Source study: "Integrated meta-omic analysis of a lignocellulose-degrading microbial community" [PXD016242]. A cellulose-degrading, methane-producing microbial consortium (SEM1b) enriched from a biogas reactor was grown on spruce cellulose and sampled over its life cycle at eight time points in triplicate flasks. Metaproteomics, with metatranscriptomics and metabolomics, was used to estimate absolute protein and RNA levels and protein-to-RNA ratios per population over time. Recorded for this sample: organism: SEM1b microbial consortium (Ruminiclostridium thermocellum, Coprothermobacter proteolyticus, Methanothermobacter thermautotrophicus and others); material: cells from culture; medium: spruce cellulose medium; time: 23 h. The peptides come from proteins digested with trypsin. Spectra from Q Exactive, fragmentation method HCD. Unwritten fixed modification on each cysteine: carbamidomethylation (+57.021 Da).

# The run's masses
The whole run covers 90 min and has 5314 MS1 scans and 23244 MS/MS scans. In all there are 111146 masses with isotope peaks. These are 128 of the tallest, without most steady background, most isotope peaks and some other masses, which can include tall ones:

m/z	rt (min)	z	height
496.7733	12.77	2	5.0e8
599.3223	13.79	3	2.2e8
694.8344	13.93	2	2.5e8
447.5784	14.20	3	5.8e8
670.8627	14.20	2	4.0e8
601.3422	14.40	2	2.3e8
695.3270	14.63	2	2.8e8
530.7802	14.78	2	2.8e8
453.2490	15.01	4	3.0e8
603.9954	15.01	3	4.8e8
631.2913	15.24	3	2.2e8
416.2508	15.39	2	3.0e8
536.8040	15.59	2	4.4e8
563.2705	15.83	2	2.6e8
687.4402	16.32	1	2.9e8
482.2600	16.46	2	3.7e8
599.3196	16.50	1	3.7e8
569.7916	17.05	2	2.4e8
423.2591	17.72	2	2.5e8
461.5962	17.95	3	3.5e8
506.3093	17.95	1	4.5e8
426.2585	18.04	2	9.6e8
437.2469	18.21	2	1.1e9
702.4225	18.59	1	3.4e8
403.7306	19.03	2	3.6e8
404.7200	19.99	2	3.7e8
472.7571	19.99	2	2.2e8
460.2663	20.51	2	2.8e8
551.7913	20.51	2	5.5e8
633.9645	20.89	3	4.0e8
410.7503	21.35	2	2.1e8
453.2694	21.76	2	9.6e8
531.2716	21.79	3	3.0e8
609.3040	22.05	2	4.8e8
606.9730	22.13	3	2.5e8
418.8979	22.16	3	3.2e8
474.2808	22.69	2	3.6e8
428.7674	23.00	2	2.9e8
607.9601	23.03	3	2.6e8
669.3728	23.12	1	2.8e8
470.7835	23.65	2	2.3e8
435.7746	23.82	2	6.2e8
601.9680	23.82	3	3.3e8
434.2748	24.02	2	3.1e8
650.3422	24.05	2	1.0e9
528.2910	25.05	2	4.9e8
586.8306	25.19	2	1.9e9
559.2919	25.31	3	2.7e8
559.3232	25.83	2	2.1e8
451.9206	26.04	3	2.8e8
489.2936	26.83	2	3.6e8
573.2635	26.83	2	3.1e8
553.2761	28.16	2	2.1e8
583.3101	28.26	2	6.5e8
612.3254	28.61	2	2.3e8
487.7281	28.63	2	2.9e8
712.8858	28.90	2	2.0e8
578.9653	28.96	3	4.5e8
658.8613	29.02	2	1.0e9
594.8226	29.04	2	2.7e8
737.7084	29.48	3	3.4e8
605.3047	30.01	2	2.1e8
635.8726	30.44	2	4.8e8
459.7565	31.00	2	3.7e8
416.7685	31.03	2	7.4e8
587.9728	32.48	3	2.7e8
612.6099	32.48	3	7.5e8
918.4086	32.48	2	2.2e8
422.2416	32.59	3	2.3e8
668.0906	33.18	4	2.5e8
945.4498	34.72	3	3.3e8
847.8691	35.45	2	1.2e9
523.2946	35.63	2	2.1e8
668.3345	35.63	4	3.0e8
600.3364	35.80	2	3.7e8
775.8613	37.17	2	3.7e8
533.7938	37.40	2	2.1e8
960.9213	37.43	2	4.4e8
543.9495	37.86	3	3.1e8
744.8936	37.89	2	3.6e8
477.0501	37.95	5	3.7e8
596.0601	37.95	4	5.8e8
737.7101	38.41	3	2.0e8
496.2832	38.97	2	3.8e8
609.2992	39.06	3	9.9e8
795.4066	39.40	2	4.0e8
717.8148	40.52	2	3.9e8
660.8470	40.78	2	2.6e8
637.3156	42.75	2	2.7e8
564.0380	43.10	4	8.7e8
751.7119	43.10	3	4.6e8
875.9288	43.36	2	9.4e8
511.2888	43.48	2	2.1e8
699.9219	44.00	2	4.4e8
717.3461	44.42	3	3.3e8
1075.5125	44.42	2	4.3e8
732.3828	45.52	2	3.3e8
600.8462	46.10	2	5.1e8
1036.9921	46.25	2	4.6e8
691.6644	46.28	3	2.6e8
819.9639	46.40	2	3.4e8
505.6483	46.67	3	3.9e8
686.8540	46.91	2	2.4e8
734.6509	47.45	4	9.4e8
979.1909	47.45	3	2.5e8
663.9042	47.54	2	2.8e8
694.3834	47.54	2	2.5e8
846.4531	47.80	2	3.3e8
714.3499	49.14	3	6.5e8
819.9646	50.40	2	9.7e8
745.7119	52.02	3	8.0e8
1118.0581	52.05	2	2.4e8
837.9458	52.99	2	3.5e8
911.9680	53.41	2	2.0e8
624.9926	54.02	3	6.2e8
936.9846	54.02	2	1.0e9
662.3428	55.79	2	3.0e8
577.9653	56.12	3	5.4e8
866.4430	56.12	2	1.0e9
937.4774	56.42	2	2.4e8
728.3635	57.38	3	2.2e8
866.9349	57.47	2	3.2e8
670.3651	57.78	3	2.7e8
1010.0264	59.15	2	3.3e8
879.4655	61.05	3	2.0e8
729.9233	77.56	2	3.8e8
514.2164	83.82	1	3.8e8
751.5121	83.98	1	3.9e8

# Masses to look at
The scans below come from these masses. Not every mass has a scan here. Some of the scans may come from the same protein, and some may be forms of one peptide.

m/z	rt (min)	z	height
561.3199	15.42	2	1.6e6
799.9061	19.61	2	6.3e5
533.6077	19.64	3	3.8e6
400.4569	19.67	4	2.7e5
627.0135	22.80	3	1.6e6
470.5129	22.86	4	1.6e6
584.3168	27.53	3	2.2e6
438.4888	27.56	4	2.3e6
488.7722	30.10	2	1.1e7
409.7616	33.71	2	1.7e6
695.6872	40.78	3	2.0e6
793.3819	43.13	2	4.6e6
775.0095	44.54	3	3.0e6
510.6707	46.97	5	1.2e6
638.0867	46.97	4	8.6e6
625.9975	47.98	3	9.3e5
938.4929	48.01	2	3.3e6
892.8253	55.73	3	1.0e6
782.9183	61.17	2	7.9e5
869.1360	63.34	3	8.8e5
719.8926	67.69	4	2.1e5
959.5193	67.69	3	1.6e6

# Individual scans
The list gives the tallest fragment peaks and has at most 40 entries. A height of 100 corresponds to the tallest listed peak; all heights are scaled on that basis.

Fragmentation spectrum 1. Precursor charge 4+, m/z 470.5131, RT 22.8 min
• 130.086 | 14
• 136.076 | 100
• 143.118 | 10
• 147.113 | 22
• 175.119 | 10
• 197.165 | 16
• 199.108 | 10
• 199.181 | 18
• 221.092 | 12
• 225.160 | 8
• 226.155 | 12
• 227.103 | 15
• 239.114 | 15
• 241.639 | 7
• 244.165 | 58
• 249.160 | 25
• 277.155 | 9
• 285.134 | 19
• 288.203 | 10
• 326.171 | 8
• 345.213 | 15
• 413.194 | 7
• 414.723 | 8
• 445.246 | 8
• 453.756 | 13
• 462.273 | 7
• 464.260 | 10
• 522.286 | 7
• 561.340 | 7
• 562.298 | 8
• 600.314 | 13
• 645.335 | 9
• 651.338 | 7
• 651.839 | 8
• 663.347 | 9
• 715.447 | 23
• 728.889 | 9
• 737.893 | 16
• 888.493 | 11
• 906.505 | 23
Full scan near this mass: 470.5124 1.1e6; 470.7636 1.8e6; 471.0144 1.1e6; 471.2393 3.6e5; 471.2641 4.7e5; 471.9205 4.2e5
Explained peaks: 147.113 [y1], 244.165 [y2], 345.213 [y3], 241.639 [y4^2], 906.505 [y8], 453.756 [y8^2], 522.286 [y9^2], 737.893 [y13^2], 462.273 [b4], 561.340 [b5], 600.314 [b10^2], 130.086 [y1-NH3], 226.155 [y2-H2O], 464.260 [y4-H2O], 888.493 [y8-H2O], 651.338 [y11-NH3^2], 728.889 [y13-H2O^2], 225.160 [b2-NH3], 445.246 [b4-NH3], 199.108 [int(TP)], 221.092 [int(YG)], 227.103 [int(PE)], 239.114 [int(HT)], 249.160 [int(LY-CO)], 277.155 [int(LY)], 285.134 [int(FH)], 326.171 [int(PEV)], 413.194 [int(QFH)], 562.298 [int(PEVVH)], 663.347 [int(PEVVHT)], 136.076 [imm(Y)], 651.839 [y11-NH3^2+i]
Best candidate: KLYGVQFHPEVVHTPK
P(correct): 99%
Source protein: GMP synthase [glutamine-hydrolyzing] (guaA, A3DCD4, Acetivibrio thermocellus)

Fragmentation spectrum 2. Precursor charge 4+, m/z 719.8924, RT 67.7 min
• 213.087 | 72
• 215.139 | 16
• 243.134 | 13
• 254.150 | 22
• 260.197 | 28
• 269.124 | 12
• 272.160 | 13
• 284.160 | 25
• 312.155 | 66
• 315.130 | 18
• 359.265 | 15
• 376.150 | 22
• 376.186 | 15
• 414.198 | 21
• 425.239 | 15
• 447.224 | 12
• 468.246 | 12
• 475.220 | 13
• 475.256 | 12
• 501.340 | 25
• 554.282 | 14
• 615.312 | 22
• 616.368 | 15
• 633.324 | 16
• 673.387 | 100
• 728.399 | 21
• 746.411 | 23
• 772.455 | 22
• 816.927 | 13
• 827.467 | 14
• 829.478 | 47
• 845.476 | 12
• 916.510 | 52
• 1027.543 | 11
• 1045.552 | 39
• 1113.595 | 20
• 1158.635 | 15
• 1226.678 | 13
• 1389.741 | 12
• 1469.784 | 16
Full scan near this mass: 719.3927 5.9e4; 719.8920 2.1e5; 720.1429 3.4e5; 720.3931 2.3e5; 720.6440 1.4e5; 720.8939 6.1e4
Explained peaks: 260.197 [y2], 359.265 [y3], 501.340 [y5], 616.368 [y6], 673.387 [y7], 772.455 [y8], 829.478 [y9], 916.510 [y10], 1045.552 [y11], 1158.635 [y12], 1469.784 [y15], 816.927 [y16^2], 272.160 [b3], 633.324 [b6], 746.411 [b7], 845.476 [b8], 1027.543 [y11-H2O], 254.150 [b3-H2O], 468.246 [b5-H2O], 615.312 [b6-H2O], 728.399 [b7-H2O], 827.467 [b8-H2O], 1113.595 [b11-H2O], 1226.678 [b12-H2O], 1389.741 [b13-H2O], 213.087 [int(PD)], 215.139 [int(TI)], 243.134 [int(IE)], 312.155 [int(PDV)], 315.130 [int(GDAA)], 376.150 [int(YPD)], 376.186 [int(DFL)], 425.239 [int(PDVI)], 475.220 [int(YPDV)], 475.256 [int(VDFL)], 554.282 [int(PDVIE)]
Best candidate: IGTVDFLVQGTIYPDVIESGVGDAAVIK
P(correct): 99%
Source protein: GMP synthase [glutamine-hydrolyzing] (guaA, A3DCD4, Acetivibrio thermocellus)

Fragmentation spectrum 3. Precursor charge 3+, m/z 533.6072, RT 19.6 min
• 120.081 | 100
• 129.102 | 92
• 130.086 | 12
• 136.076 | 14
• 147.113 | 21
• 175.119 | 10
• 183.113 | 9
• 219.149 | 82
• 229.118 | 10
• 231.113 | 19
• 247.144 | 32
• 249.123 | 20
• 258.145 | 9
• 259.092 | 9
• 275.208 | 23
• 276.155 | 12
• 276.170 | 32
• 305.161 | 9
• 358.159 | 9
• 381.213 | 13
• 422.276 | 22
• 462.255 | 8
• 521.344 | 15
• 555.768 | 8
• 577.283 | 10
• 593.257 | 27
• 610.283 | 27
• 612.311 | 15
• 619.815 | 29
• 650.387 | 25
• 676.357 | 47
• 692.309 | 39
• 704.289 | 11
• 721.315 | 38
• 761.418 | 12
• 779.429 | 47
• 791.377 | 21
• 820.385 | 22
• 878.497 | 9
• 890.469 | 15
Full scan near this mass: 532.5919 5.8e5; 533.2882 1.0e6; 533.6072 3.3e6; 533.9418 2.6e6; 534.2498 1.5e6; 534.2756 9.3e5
Explained peaks: 147.113 [y1], 275.208 [y2], 422.276 [y3], 521.344 [y4], 650.387 [y5], 779.429 [y6], 878.497 [y7], 593.257 [b5], 721.315 [b6], 820.385 [b7], 129.102 [y1-H2O], 130.086 [y1-NH3], 761.418 [y6-H2O], 381.213 [y6-H2O^2], 704.289 [b6-NH3], 219.149 [int(VF-CO)], 229.118 [int(VE)], 247.144 [int(VF)], 259.092 [int(EE)], 276.170 [int(FK)], 358.159 [int(VEE)], 120.081 [imm(F)], 136.076 [imm(Y)]
Best candidate: KYEGDQVEEVFKK
P(correct): 99%
Source protein: GMP synthase [glutamine-hydrolyzing] (guaA, A3DCD4, Acetivibrio thermocellus)

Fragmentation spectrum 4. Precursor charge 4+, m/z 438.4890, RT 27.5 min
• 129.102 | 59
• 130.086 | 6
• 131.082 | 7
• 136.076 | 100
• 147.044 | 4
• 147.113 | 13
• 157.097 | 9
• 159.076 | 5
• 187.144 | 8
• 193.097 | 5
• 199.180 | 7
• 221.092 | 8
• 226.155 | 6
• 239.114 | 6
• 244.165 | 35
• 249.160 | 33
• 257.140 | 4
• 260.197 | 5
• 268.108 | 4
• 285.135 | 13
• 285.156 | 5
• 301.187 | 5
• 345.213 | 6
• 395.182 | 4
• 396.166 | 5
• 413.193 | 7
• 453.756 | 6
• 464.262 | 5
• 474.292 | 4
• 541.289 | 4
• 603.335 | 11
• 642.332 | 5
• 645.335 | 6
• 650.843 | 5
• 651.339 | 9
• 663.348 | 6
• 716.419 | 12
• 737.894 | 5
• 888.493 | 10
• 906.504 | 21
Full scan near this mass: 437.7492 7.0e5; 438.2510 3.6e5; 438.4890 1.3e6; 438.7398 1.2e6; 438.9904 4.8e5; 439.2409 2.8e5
Relative to scan 1, the neutral mass is about 128.10 Da lighter. Recurring here: that scan's y1, y2, y3, y8, y8^2 and y13^2.
Explained peaks: 147.113 [y1], 244.165 [y2], 345.213 [y3], 906.504 [y8], 453.756 [y8^2], 737.894 [y13^2], 129.102 [y1-H2O], 130.086 [y1-NH3], 226.155 [y2-H2O], 464.262 [y4-H2O], 888.493 [y8-H2O], 650.843 [y11-H2O^2], 651.339 [y11-NH3^2], 249.160 [a2], 157.097 [int(GV)], 193.097 [int(YG-CO)], 221.092 [int(YG)], 239.114 [int(HT)], 257.140 [int(FH-CO)], 285.135 [int(FH)], 285.156 [int(GVQ)], 413.193 [int(QFH)], 663.348 [int(PEVVHT)], 136.076 [imm(Y)]
Best candidate: LYGVQFHPEVVHTPK
P(correct): 90%
Source protein: GMP synthase [glutamine-hydrolyzing] (guaA, A3DCD4, Acetivibrio thermocellus)

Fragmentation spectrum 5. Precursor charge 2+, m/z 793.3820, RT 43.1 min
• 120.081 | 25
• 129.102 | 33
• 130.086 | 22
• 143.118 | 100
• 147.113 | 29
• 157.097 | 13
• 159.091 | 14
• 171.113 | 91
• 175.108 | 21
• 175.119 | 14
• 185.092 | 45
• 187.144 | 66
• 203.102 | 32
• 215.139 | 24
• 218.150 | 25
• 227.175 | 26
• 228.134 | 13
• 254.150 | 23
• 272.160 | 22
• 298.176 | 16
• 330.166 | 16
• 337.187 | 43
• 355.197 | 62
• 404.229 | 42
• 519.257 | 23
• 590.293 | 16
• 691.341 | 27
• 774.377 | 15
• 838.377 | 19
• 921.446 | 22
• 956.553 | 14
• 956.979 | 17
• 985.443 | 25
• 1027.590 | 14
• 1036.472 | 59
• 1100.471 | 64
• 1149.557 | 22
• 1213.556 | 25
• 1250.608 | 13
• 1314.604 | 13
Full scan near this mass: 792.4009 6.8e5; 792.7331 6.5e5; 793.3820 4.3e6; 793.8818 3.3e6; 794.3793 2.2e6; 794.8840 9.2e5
Explained peaks: 147.113 [y1], 218.150 [y2], 404.229 [y3], 519.257 [y4], 590.293 [y5], 691.341 [y6], 838.377 [y7], 985.443 [y8], 1100.471 [y9], 1213.556 [y10], 1314.604 [y11], 171.113 [b2], 272.160 [b3], 129.102 [y1-H2O], 130.086 [y1-NH3], 774.377 [y7-CH4SO], 921.446 [y8-CH4SO], 1036.472 [y9-CH4SO], 1149.557 [y10-CH4SO], 1250.608 [y11-CH4SO], 254.150 [b3-H2O], 355.197 [b4-H2O], 143.118 [a2], 175.108 [int(TT-CO)], 185.092 [int(TT-H2O)], 187.144 [int(TI-CO)], 203.102 [int(TT)], 215.139 [int(TI)], 330.166 [int(TID)], 120.081 [imm(F)], 159.091 [imm(W)]
Best candidate: AVTTIDFM[+15.9949]TADWAK
P(correct): 99%
Source protein: GMP synthase [glutamine-hydrolyzing] (guaA, A3DCD4, Acetivibrio thermocellus)

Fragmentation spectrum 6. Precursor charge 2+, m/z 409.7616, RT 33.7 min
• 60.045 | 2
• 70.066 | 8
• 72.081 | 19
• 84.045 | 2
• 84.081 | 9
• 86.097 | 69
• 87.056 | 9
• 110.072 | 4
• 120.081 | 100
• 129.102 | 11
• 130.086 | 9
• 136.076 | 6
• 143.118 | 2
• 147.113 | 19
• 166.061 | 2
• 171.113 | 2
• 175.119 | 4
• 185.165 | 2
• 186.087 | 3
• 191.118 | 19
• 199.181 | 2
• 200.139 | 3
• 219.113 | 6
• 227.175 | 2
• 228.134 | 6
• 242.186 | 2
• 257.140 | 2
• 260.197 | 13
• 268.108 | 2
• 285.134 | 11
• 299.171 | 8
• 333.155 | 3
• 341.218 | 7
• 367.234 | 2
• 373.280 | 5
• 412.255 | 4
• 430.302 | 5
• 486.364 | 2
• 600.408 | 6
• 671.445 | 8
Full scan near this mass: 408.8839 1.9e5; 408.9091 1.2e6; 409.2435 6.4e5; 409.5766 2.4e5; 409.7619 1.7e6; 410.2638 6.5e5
Explained peaks: 147.113 [y1], 260.197 [y2], 373.280 [y3], 486.364 [y4], 600.408 [y5], 671.445 [y6], 219.113 [b2], 333.155 [b3], 129.102 [y1-H2O], 130.086 [y1-NH3], 242.186 [y2-H2O], 191.118 [a2], 186.087 [int(AN)], 199.181 [int(LL-CO)], 200.139 [int(NL-CO)], 227.175 [int(LL)], 228.134 [int(NL)], 299.171 [int(ANL)], 341.218 [int(NLL)], 412.255 [int(ANLL)], 84.081 [imm(K-NH3)], 86.097 [imm(L/I)], 87.056 [imm(N)], 120.081 [imm(F)]
Best candidate: FANLLIK
P(correct): 99%
Source protein: AMP-dependent synthetase and ligase (Cthe_3124, A3DK40, Acetivibrio thermocellus)

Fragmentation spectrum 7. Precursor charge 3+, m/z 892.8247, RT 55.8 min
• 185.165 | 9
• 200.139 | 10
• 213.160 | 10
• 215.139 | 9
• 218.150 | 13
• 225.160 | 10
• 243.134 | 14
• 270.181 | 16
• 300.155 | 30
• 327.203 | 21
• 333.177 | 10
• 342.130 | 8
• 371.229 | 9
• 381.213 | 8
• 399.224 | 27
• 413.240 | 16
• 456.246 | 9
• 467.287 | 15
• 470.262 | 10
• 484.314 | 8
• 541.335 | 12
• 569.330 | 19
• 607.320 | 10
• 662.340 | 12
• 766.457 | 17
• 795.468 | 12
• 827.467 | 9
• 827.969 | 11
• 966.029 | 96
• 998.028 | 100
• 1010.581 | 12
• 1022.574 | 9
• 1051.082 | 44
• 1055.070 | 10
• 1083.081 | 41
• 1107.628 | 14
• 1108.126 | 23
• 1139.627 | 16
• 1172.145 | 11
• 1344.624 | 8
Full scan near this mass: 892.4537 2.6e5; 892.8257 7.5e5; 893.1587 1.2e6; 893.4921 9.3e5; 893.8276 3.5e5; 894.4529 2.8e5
Explained peaks: 766.457 [y8], 1010.581 [y10], 827.467 [y15^2], 998.028 [y18^2], 1083.081 [y20^2], 1139.627 [y21^2], 270.181 [b3], 399.224 [b4], 569.330 [b6], 795.468 [y15-CH4SO^2], 966.029 [y18-CH4SO^2], 1051.082 [y20-CH4SO^2], 1107.628 [y21-CH4SO^2], 381.213 [b4-H2O], 371.229 [a4], 541.335 [a6], 300.155 [int(GIE)], 342.130 [int(PED)], 413.240 [int(GIEL)], 827.969 [y15^2+i], 1108.126 [y21-CH4SO^2+i]
Best candidate: VGIELGIPEDIVM[+15.9949]RQPFPGPGLAVR
P(correct): 90%
Source protein: GMP synthase [glutamine-hydrolyzing] (guaA, A3DCD4, Acetivibrio thermocellus)

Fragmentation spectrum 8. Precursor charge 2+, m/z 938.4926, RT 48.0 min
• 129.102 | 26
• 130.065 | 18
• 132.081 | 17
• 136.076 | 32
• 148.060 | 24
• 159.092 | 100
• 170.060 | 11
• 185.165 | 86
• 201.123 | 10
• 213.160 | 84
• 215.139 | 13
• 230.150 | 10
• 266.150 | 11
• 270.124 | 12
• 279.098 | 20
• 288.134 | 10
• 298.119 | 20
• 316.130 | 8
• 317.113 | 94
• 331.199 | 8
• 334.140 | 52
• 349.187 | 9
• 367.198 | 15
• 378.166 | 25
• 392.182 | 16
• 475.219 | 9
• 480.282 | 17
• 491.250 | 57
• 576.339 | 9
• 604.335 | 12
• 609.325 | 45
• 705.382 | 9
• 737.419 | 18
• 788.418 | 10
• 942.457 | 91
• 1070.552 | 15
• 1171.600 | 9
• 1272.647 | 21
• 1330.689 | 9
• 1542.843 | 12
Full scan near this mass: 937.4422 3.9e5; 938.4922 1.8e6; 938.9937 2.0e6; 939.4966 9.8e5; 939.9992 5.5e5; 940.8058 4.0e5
Explained peaks: 148.060 [y1], 334.140 [y2], 942.457 [y8], 1070.552 [y9], 1171.600 [y10], 1272.647 [y11], 213.160 [b2], 491.250 [b4], 604.335 [b5], 705.382 [b6], 1542.843 [b14], 316.130 [y2-H2O], 788.418 [b7-H2O], 185.165 [a2], 576.339 [a5], 215.139 [int(IT)], 230.150 [int(TK)], 266.150 [int(PPA)], 279.098 [int(YD)], 331.199 [int(TTK)], 367.198 [int(PPAT)], 378.166 [int(VYD)], 392.182 [int(YDI)], 480.282 [int(PPATI)], 609.325 [int(PPATIE)], 136.076 [imm(Y)], 159.092 [imm(W)]
Best candidate: IVYDITTKPPATIEWE
P(correct): 99%
Source protein: GMP synthase [glutamine-hydrolyzing] (guaA, A3DCD4, Acetivibrio thermocellus)

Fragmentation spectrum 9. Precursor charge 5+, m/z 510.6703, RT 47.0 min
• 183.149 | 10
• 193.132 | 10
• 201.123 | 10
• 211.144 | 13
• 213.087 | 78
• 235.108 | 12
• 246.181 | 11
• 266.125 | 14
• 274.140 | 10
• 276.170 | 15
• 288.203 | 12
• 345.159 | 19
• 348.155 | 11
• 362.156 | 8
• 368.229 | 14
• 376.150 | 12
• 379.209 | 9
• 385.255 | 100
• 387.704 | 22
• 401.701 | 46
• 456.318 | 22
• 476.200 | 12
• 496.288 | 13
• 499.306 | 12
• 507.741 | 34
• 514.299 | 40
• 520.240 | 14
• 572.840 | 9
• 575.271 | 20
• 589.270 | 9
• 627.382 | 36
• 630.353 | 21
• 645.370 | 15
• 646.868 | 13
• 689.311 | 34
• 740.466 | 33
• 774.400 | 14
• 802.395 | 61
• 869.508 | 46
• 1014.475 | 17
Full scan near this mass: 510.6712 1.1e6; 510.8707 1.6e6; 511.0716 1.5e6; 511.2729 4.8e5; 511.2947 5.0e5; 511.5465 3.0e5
Explained peaks: 288.203 [y2], 385.255 [y3], 193.132 [y3^2], 514.299 [y4], 627.382 [y5], 740.466 [y6], 869.508 [y7], 499.306 [y8^2], 572.840 [y9^2], 630.353 [y10^2], 362.156 [b3], 476.200 [b4], 575.271 [b5], 689.311 [b7], 345.159 [b7^2], 802.395 [b8], 401.701 [b8^2], 1014.475 [b10], 507.741 [b10^2], 589.270 [b11^2], 368.229 [y3-NH3], 496.288 [y4-H2O], 774.400 [a8], 183.149 [int(LP-CO)], 211.144 [int(LP)], 213.087 [int(PD)], 276.170 [int(FK)], 376.150 [int(PDY)], 520.240 [int(DFKE)]
Best candidate: SHHNVGGLPDYIDFKEIIEPLR
P(correct): 99%
Source protein: GMP synthase [glutamine-hydrolyzing] (guaA, A3DCD4, Acetivibrio thermocellus)

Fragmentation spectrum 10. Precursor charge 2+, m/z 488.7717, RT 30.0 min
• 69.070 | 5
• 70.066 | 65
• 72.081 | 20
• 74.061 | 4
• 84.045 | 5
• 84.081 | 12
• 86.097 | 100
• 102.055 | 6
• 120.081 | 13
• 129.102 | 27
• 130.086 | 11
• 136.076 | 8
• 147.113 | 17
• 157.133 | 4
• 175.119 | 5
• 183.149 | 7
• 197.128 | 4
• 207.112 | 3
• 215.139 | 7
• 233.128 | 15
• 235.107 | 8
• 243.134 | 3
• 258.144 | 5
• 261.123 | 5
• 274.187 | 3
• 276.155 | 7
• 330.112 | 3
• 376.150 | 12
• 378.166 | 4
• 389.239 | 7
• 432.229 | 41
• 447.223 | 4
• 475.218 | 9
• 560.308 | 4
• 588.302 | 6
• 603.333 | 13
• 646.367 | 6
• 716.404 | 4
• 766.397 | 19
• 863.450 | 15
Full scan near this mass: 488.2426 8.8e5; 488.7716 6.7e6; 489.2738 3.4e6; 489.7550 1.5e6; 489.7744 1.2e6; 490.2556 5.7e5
Explained peaks: 147.113 [y1], 276.155 [y2], 389.239 [y3], 603.333 [y5], 766.397 [y6], 863.450 [y7], 432.229 [y7^2], 588.302 [b5], 129.102 [y1-H2O], 130.086 [y1-NH3], 258.144 [y2-H2O], 183.149 [a2], 560.308 [a5], 215.139 [int(LE-CO)], 233.128 [int(PY-CO)], 243.134 [int(LE)], 261.123 [int(PY)], 376.150 [int(PYD)], 378.166 [int(YDV)], 475.218 [int(PYDV)], 70.066 [imm(P)], 72.081 [imm(V)], 84.045 [imm(E-H2O)], 84.081 [imm(K-NH3)], 86.097 [imm(L/I)], 102.055 [imm(E)], 136.076 [imm(Y)]
Best candidate: IPYDVLEK
P(correct): 99%
Source protein: GMP synthase [glutamine-hydrolyzing] (guaA, A3DCD4, Acetivibrio thermocellus)

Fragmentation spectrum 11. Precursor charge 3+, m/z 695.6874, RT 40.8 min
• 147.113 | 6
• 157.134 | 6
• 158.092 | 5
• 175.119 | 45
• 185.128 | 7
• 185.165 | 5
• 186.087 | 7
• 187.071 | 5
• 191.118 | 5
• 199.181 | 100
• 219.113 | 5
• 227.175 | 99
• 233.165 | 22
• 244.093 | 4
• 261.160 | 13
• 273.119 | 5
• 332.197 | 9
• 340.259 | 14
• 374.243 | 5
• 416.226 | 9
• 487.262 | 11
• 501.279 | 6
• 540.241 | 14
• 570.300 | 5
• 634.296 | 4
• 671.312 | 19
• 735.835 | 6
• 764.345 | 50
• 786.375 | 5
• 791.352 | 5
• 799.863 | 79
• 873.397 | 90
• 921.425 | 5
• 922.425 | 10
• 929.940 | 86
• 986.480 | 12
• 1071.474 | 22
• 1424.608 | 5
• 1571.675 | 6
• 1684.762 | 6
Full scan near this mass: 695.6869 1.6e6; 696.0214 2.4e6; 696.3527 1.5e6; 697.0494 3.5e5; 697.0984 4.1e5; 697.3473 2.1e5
Explained peaks: 175.119 [y1], 540.241 [y4], 1071.474 [y9], 671.312 [y11^2], 735.835 [y12^2], 764.345 [y13^2], 799.863 [y14^2], 873.397 [y15^2], 929.940 [y16^2], 986.480 [y17^2], 227.175 [b2], 340.259 [b3], 158.092 [y1-NH3], 273.119 [y2-NH3], 791.352 [y14-NH3^2], 921.425 [y16-NH3^2], 199.181 [a2], 187.071 [int(GE)], 191.118 [int(FA-CO)], 219.113 [int(FA)], 233.165 [int(LF-CO)], 244.093 [int(EN)], 261.160 [int(LF)], 332.197 [int(LFA)], 374.243 [int(LLF)]
Best candidate: LLLFAGENRPSFAESYDR
P(correct): 99%
Source protein: AMP-dependent synthetase and ligase (Cthe_3124, A3DK40, Acetivibrio thermocellus)

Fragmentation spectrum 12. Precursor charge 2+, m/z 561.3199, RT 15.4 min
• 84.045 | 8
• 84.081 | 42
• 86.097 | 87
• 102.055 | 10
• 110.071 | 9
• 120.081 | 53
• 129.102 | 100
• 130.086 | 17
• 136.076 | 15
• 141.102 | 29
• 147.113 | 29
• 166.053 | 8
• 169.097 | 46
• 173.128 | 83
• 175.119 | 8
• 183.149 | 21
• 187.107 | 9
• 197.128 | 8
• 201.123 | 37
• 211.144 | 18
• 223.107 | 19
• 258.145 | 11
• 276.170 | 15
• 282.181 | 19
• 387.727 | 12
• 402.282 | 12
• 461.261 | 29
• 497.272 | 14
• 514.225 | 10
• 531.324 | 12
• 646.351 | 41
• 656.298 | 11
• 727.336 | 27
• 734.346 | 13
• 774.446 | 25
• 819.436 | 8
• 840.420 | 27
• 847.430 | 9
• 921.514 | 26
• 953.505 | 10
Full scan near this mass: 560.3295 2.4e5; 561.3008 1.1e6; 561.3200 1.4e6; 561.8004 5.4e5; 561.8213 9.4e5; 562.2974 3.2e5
Explained peaks: 147.113 [y1], 402.282 [y3], 531.324 [y4], 646.351 [y5], 774.446 [y6], 387.727 [y6^2], 921.514 [y7], 461.261 [y7^2], 201.123 [b2], 129.102 [y1-H2O], 130.086 [y1-NH3], 173.128 [a2], 276.170 [int(FK)], 84.045 [imm(E-H2O)], 84.081 [imm(K-NH3)], 86.097 [imm(L/I)], 102.055 [imm(E)], 120.081 [imm(F)]
Best candidate: SLFKDEVRK
P(correct): 99%
Source protein: GMP synthase [glutamine-hydrolyzing] (guaA, A3DCD4, Acetivibrio thermocellus)

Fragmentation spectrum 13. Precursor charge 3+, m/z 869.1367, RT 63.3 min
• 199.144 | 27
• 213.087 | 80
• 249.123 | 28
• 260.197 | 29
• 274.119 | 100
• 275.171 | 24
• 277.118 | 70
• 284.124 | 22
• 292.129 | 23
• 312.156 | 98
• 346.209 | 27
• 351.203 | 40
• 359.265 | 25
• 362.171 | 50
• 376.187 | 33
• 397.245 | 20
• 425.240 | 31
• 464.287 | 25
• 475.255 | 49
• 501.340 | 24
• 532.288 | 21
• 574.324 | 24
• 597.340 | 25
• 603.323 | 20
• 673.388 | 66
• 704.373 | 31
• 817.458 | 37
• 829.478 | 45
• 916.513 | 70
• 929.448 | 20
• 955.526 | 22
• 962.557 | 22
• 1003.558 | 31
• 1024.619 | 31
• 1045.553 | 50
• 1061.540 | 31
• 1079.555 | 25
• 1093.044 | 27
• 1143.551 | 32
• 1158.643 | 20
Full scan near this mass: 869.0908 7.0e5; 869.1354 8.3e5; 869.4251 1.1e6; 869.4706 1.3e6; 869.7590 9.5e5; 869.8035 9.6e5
Against scan 2, this peptide measures about 271.15 Da lighter. The peaks in common include that scan's y2, y3, y5, y7, y9, y10, y11 and y12. Moved by the same mass: scan 2's b6 to 362.171 (b3 here), b7 to 475.255 (b4 here), b8 to 574.324 (b5 here).
Explained peaks: 260.197 [y2], 359.265 [y3], 501.340 [y5], 673.388 [y7], 829.478 [y9], 916.513 [y10], 1045.553 [y11], 1158.643 [y12], 362.171 [b3], 475.255 [b4], 574.324 [b5], 955.526 [b9-H2O], 312.156 [int(PDV)], 376.187 [int(DFL)], 425.240 [int(PDVI)]
Best candidate: VDFLVQGTIYPDVIESGVGDAAVIK
P(correct): 90%
Source protein: GMP synthase [glutamine-hydrolyzing] (guaA, A3DCD4, Acetivibrio thermocellus)

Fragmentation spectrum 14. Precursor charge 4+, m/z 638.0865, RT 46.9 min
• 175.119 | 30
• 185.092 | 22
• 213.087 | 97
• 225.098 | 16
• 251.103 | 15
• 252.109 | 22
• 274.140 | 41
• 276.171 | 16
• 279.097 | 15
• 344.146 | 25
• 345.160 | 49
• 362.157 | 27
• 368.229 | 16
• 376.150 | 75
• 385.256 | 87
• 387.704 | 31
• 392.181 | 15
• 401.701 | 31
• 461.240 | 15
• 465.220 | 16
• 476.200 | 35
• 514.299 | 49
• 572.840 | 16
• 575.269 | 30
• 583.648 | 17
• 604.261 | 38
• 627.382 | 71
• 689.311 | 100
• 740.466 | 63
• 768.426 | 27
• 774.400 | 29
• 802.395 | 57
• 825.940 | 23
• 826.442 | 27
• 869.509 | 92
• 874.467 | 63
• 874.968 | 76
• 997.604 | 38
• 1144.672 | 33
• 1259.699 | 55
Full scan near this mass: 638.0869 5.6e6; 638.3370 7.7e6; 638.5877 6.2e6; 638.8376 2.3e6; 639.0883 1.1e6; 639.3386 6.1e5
The same neutral mass as scan 9, at another charge and at about the same time. Shared peaks include scan 9's b8, b8^2, y3, y4, y5, y6, y7 and y9^2.
Explained peaks: 175.119 [y1], 385.256 [y3], 514.299 [y4], 627.382 [y5], 740.466 [y6], 869.509 [y7], 997.604 [y8], 1144.672 [y9], 572.840 [y9^2], 1259.699 [y10], 768.426 [y12^2], 825.940 [y13^2], 874.467 [y14^2], 225.098 [b2], 362.157 [b3], 476.200 [b4], 575.269 [b5], 689.311 [b7], 345.160 [b7^2], 802.395 [b8], 401.701 [b8^2], 368.229 [y3-NH3], 344.146 [b3-H2O], 774.400 [a8], 185.092 [int(PD-CO)], 213.087 [int(PD)], 251.103 [int(DY-CO)], 252.109 [int(HN)], 276.171 [int(FK)], 279.097 [int(DY)], 376.150 [int(PDY)], 392.181 [int(DYI)], 604.261 [int(PDYID)], 826.442 [y13^2+i], 874.968 [y14^2+i]
Best candidate: SHHNVGGLPDYIDFKEIIEPLR
P(correct): 99%
Source protein: GMP synthase [glutamine-hydrolyzing] (guaA, A3DCD4, Acetivibrio thermocellus)

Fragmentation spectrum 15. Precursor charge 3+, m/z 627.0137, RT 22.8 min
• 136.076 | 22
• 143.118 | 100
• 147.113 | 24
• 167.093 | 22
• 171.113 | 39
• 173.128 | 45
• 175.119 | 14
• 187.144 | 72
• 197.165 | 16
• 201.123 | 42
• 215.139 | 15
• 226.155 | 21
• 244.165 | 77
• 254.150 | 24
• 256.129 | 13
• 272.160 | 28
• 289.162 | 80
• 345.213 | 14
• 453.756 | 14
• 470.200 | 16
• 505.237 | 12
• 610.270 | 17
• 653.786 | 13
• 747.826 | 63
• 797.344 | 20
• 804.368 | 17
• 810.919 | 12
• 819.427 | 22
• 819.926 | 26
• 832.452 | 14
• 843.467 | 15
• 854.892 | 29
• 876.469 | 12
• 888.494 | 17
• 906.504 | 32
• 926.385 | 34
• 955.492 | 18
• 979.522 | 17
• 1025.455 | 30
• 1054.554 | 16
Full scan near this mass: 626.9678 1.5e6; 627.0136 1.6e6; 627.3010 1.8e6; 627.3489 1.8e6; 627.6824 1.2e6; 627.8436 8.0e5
Same neutral mass as scan 1, at another charge and at about the same time. Shared peaks include that scan's y1, y2, y3, y8 and y8^2.
Explained peaks: 147.113 [y1], 244.165 [y2], 345.213 [y3], 906.504 [y8], 453.756 [y8^2], 819.427 [y14^2], 226.155 [y2-H2O], 888.494 [y8-H2O], 810.919 [y14-NH3^2], 136.076 [imm(Y)], 819.926 [y14^2+i]
Best candidate: KLYGVQFHPEVVHTPK
P(correct): 90%
Source protein: GMP synthase [glutamine-hydrolyzing] (guaA, A3DCD4, Acetivibrio thermocellus)

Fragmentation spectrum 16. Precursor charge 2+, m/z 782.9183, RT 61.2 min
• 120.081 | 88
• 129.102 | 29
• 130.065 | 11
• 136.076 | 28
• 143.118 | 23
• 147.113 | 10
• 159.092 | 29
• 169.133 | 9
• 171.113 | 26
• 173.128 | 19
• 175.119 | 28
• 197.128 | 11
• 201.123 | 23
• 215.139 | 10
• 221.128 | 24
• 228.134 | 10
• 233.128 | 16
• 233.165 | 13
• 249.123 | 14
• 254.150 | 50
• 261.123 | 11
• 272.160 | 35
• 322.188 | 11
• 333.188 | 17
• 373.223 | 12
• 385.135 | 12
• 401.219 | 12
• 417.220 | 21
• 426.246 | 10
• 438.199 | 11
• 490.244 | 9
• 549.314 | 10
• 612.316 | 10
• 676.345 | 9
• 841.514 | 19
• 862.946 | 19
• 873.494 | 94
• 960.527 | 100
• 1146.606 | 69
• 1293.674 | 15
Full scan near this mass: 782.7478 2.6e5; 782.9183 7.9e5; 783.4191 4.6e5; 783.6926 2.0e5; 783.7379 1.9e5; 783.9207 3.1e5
Explained peaks: 175.119 [y1], 322.188 [y2], 549.314 [y4], 873.494 [y7], 960.527 [y8], 1146.606 [y9], 1293.674 [y10], 171.113 [b2], 272.160 [b3], 254.150 [b3-H2O], 401.219 [b4-H2O], 143.118 [a2], 197.128 [int(LT-H2O)], 215.139 [int(LT)], 221.128 [int(TF-CO)], 228.134 [int(NI)], 249.123 [int(TF)], 120.081 [imm(F)], 159.092 [imm(W)]
Best candidate: GLTFWSPNINIFR
P(correct): 99%
Source protein: Beta-xylosidase BxlB (bxlB, L7VH08, Thermoclostridium stercorarium)

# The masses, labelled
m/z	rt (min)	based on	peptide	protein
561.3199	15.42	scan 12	SLFKDEVRK	guaA
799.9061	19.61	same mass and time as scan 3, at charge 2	KYEGDQVEEVFKK	guaA
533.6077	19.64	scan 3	KYEGDQVEEVFKK	guaA
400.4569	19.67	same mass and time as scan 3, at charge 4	KYEGDQVEEVFKK	guaA
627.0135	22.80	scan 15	KLYGVQFHPEVVHTPK	guaA
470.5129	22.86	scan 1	KLYGVQFHPEVVHTPK	guaA
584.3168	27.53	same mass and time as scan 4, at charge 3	LYGVQFHPEVVHTPK	guaA
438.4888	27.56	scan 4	LYGVQFHPEVVHTPK	guaA
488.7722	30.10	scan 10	IPYDVLEK	guaA
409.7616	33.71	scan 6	FANLLIK	AMP-dependent synthetase and ligase (A3DK40)
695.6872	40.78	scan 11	LLLFAGENRPSFAESYDR	AMP-dependent synthetase and ligase (A3DK40)
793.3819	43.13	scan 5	AVTTIDFM[+15.9949]TADWAK	guaA
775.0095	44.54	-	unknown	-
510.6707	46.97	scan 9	SHHNVGGLPDYIDFKEIIEPLR	guaA
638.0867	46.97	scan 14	SHHNVGGLPDYIDFKEIIEPLR	guaA
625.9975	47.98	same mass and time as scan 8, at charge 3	IVYDITTKPPATIEWE	guaA
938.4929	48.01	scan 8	IVYDITTKPPATIEWE	guaA
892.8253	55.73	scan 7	VGIELGIPEDIVM[+15.9949]RQPFPGPGLAVR	guaA
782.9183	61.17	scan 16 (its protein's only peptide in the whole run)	GLTFWSPNINIFR	bxlB (rests on one peptide)
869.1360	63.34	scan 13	VDFLVQGTIYPDVIESGVGDAAVIK	guaA
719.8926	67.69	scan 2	IGTVDFLVQGTIYPDVIESGVGDAAVIK	guaA
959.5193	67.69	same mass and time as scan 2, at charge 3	IGTVDFLVQGTIYPDVIESGVGDAAVIK	guaA

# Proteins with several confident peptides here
- Scans 1, 2, 3, 4, 5, 7, 8, 9, 10, 12, 13, 14 and 15: 11 peptides of GMP synthase [glutamine-hydrolyzing] (guaA, A3DCD4, Acetivibrio thermocellus). These scans cover residues 162-177, 255-267, 314-397, 460-481 and 496-511 of its 511 residues.
- Scans 6 and 11: 2 peptides of AMP-dependent synthetase and ligase (Cthe_3124, A3DK40, Acetivibrio thermocellus). These scans cover residues 65-71 and 151-168 of its 545 residues.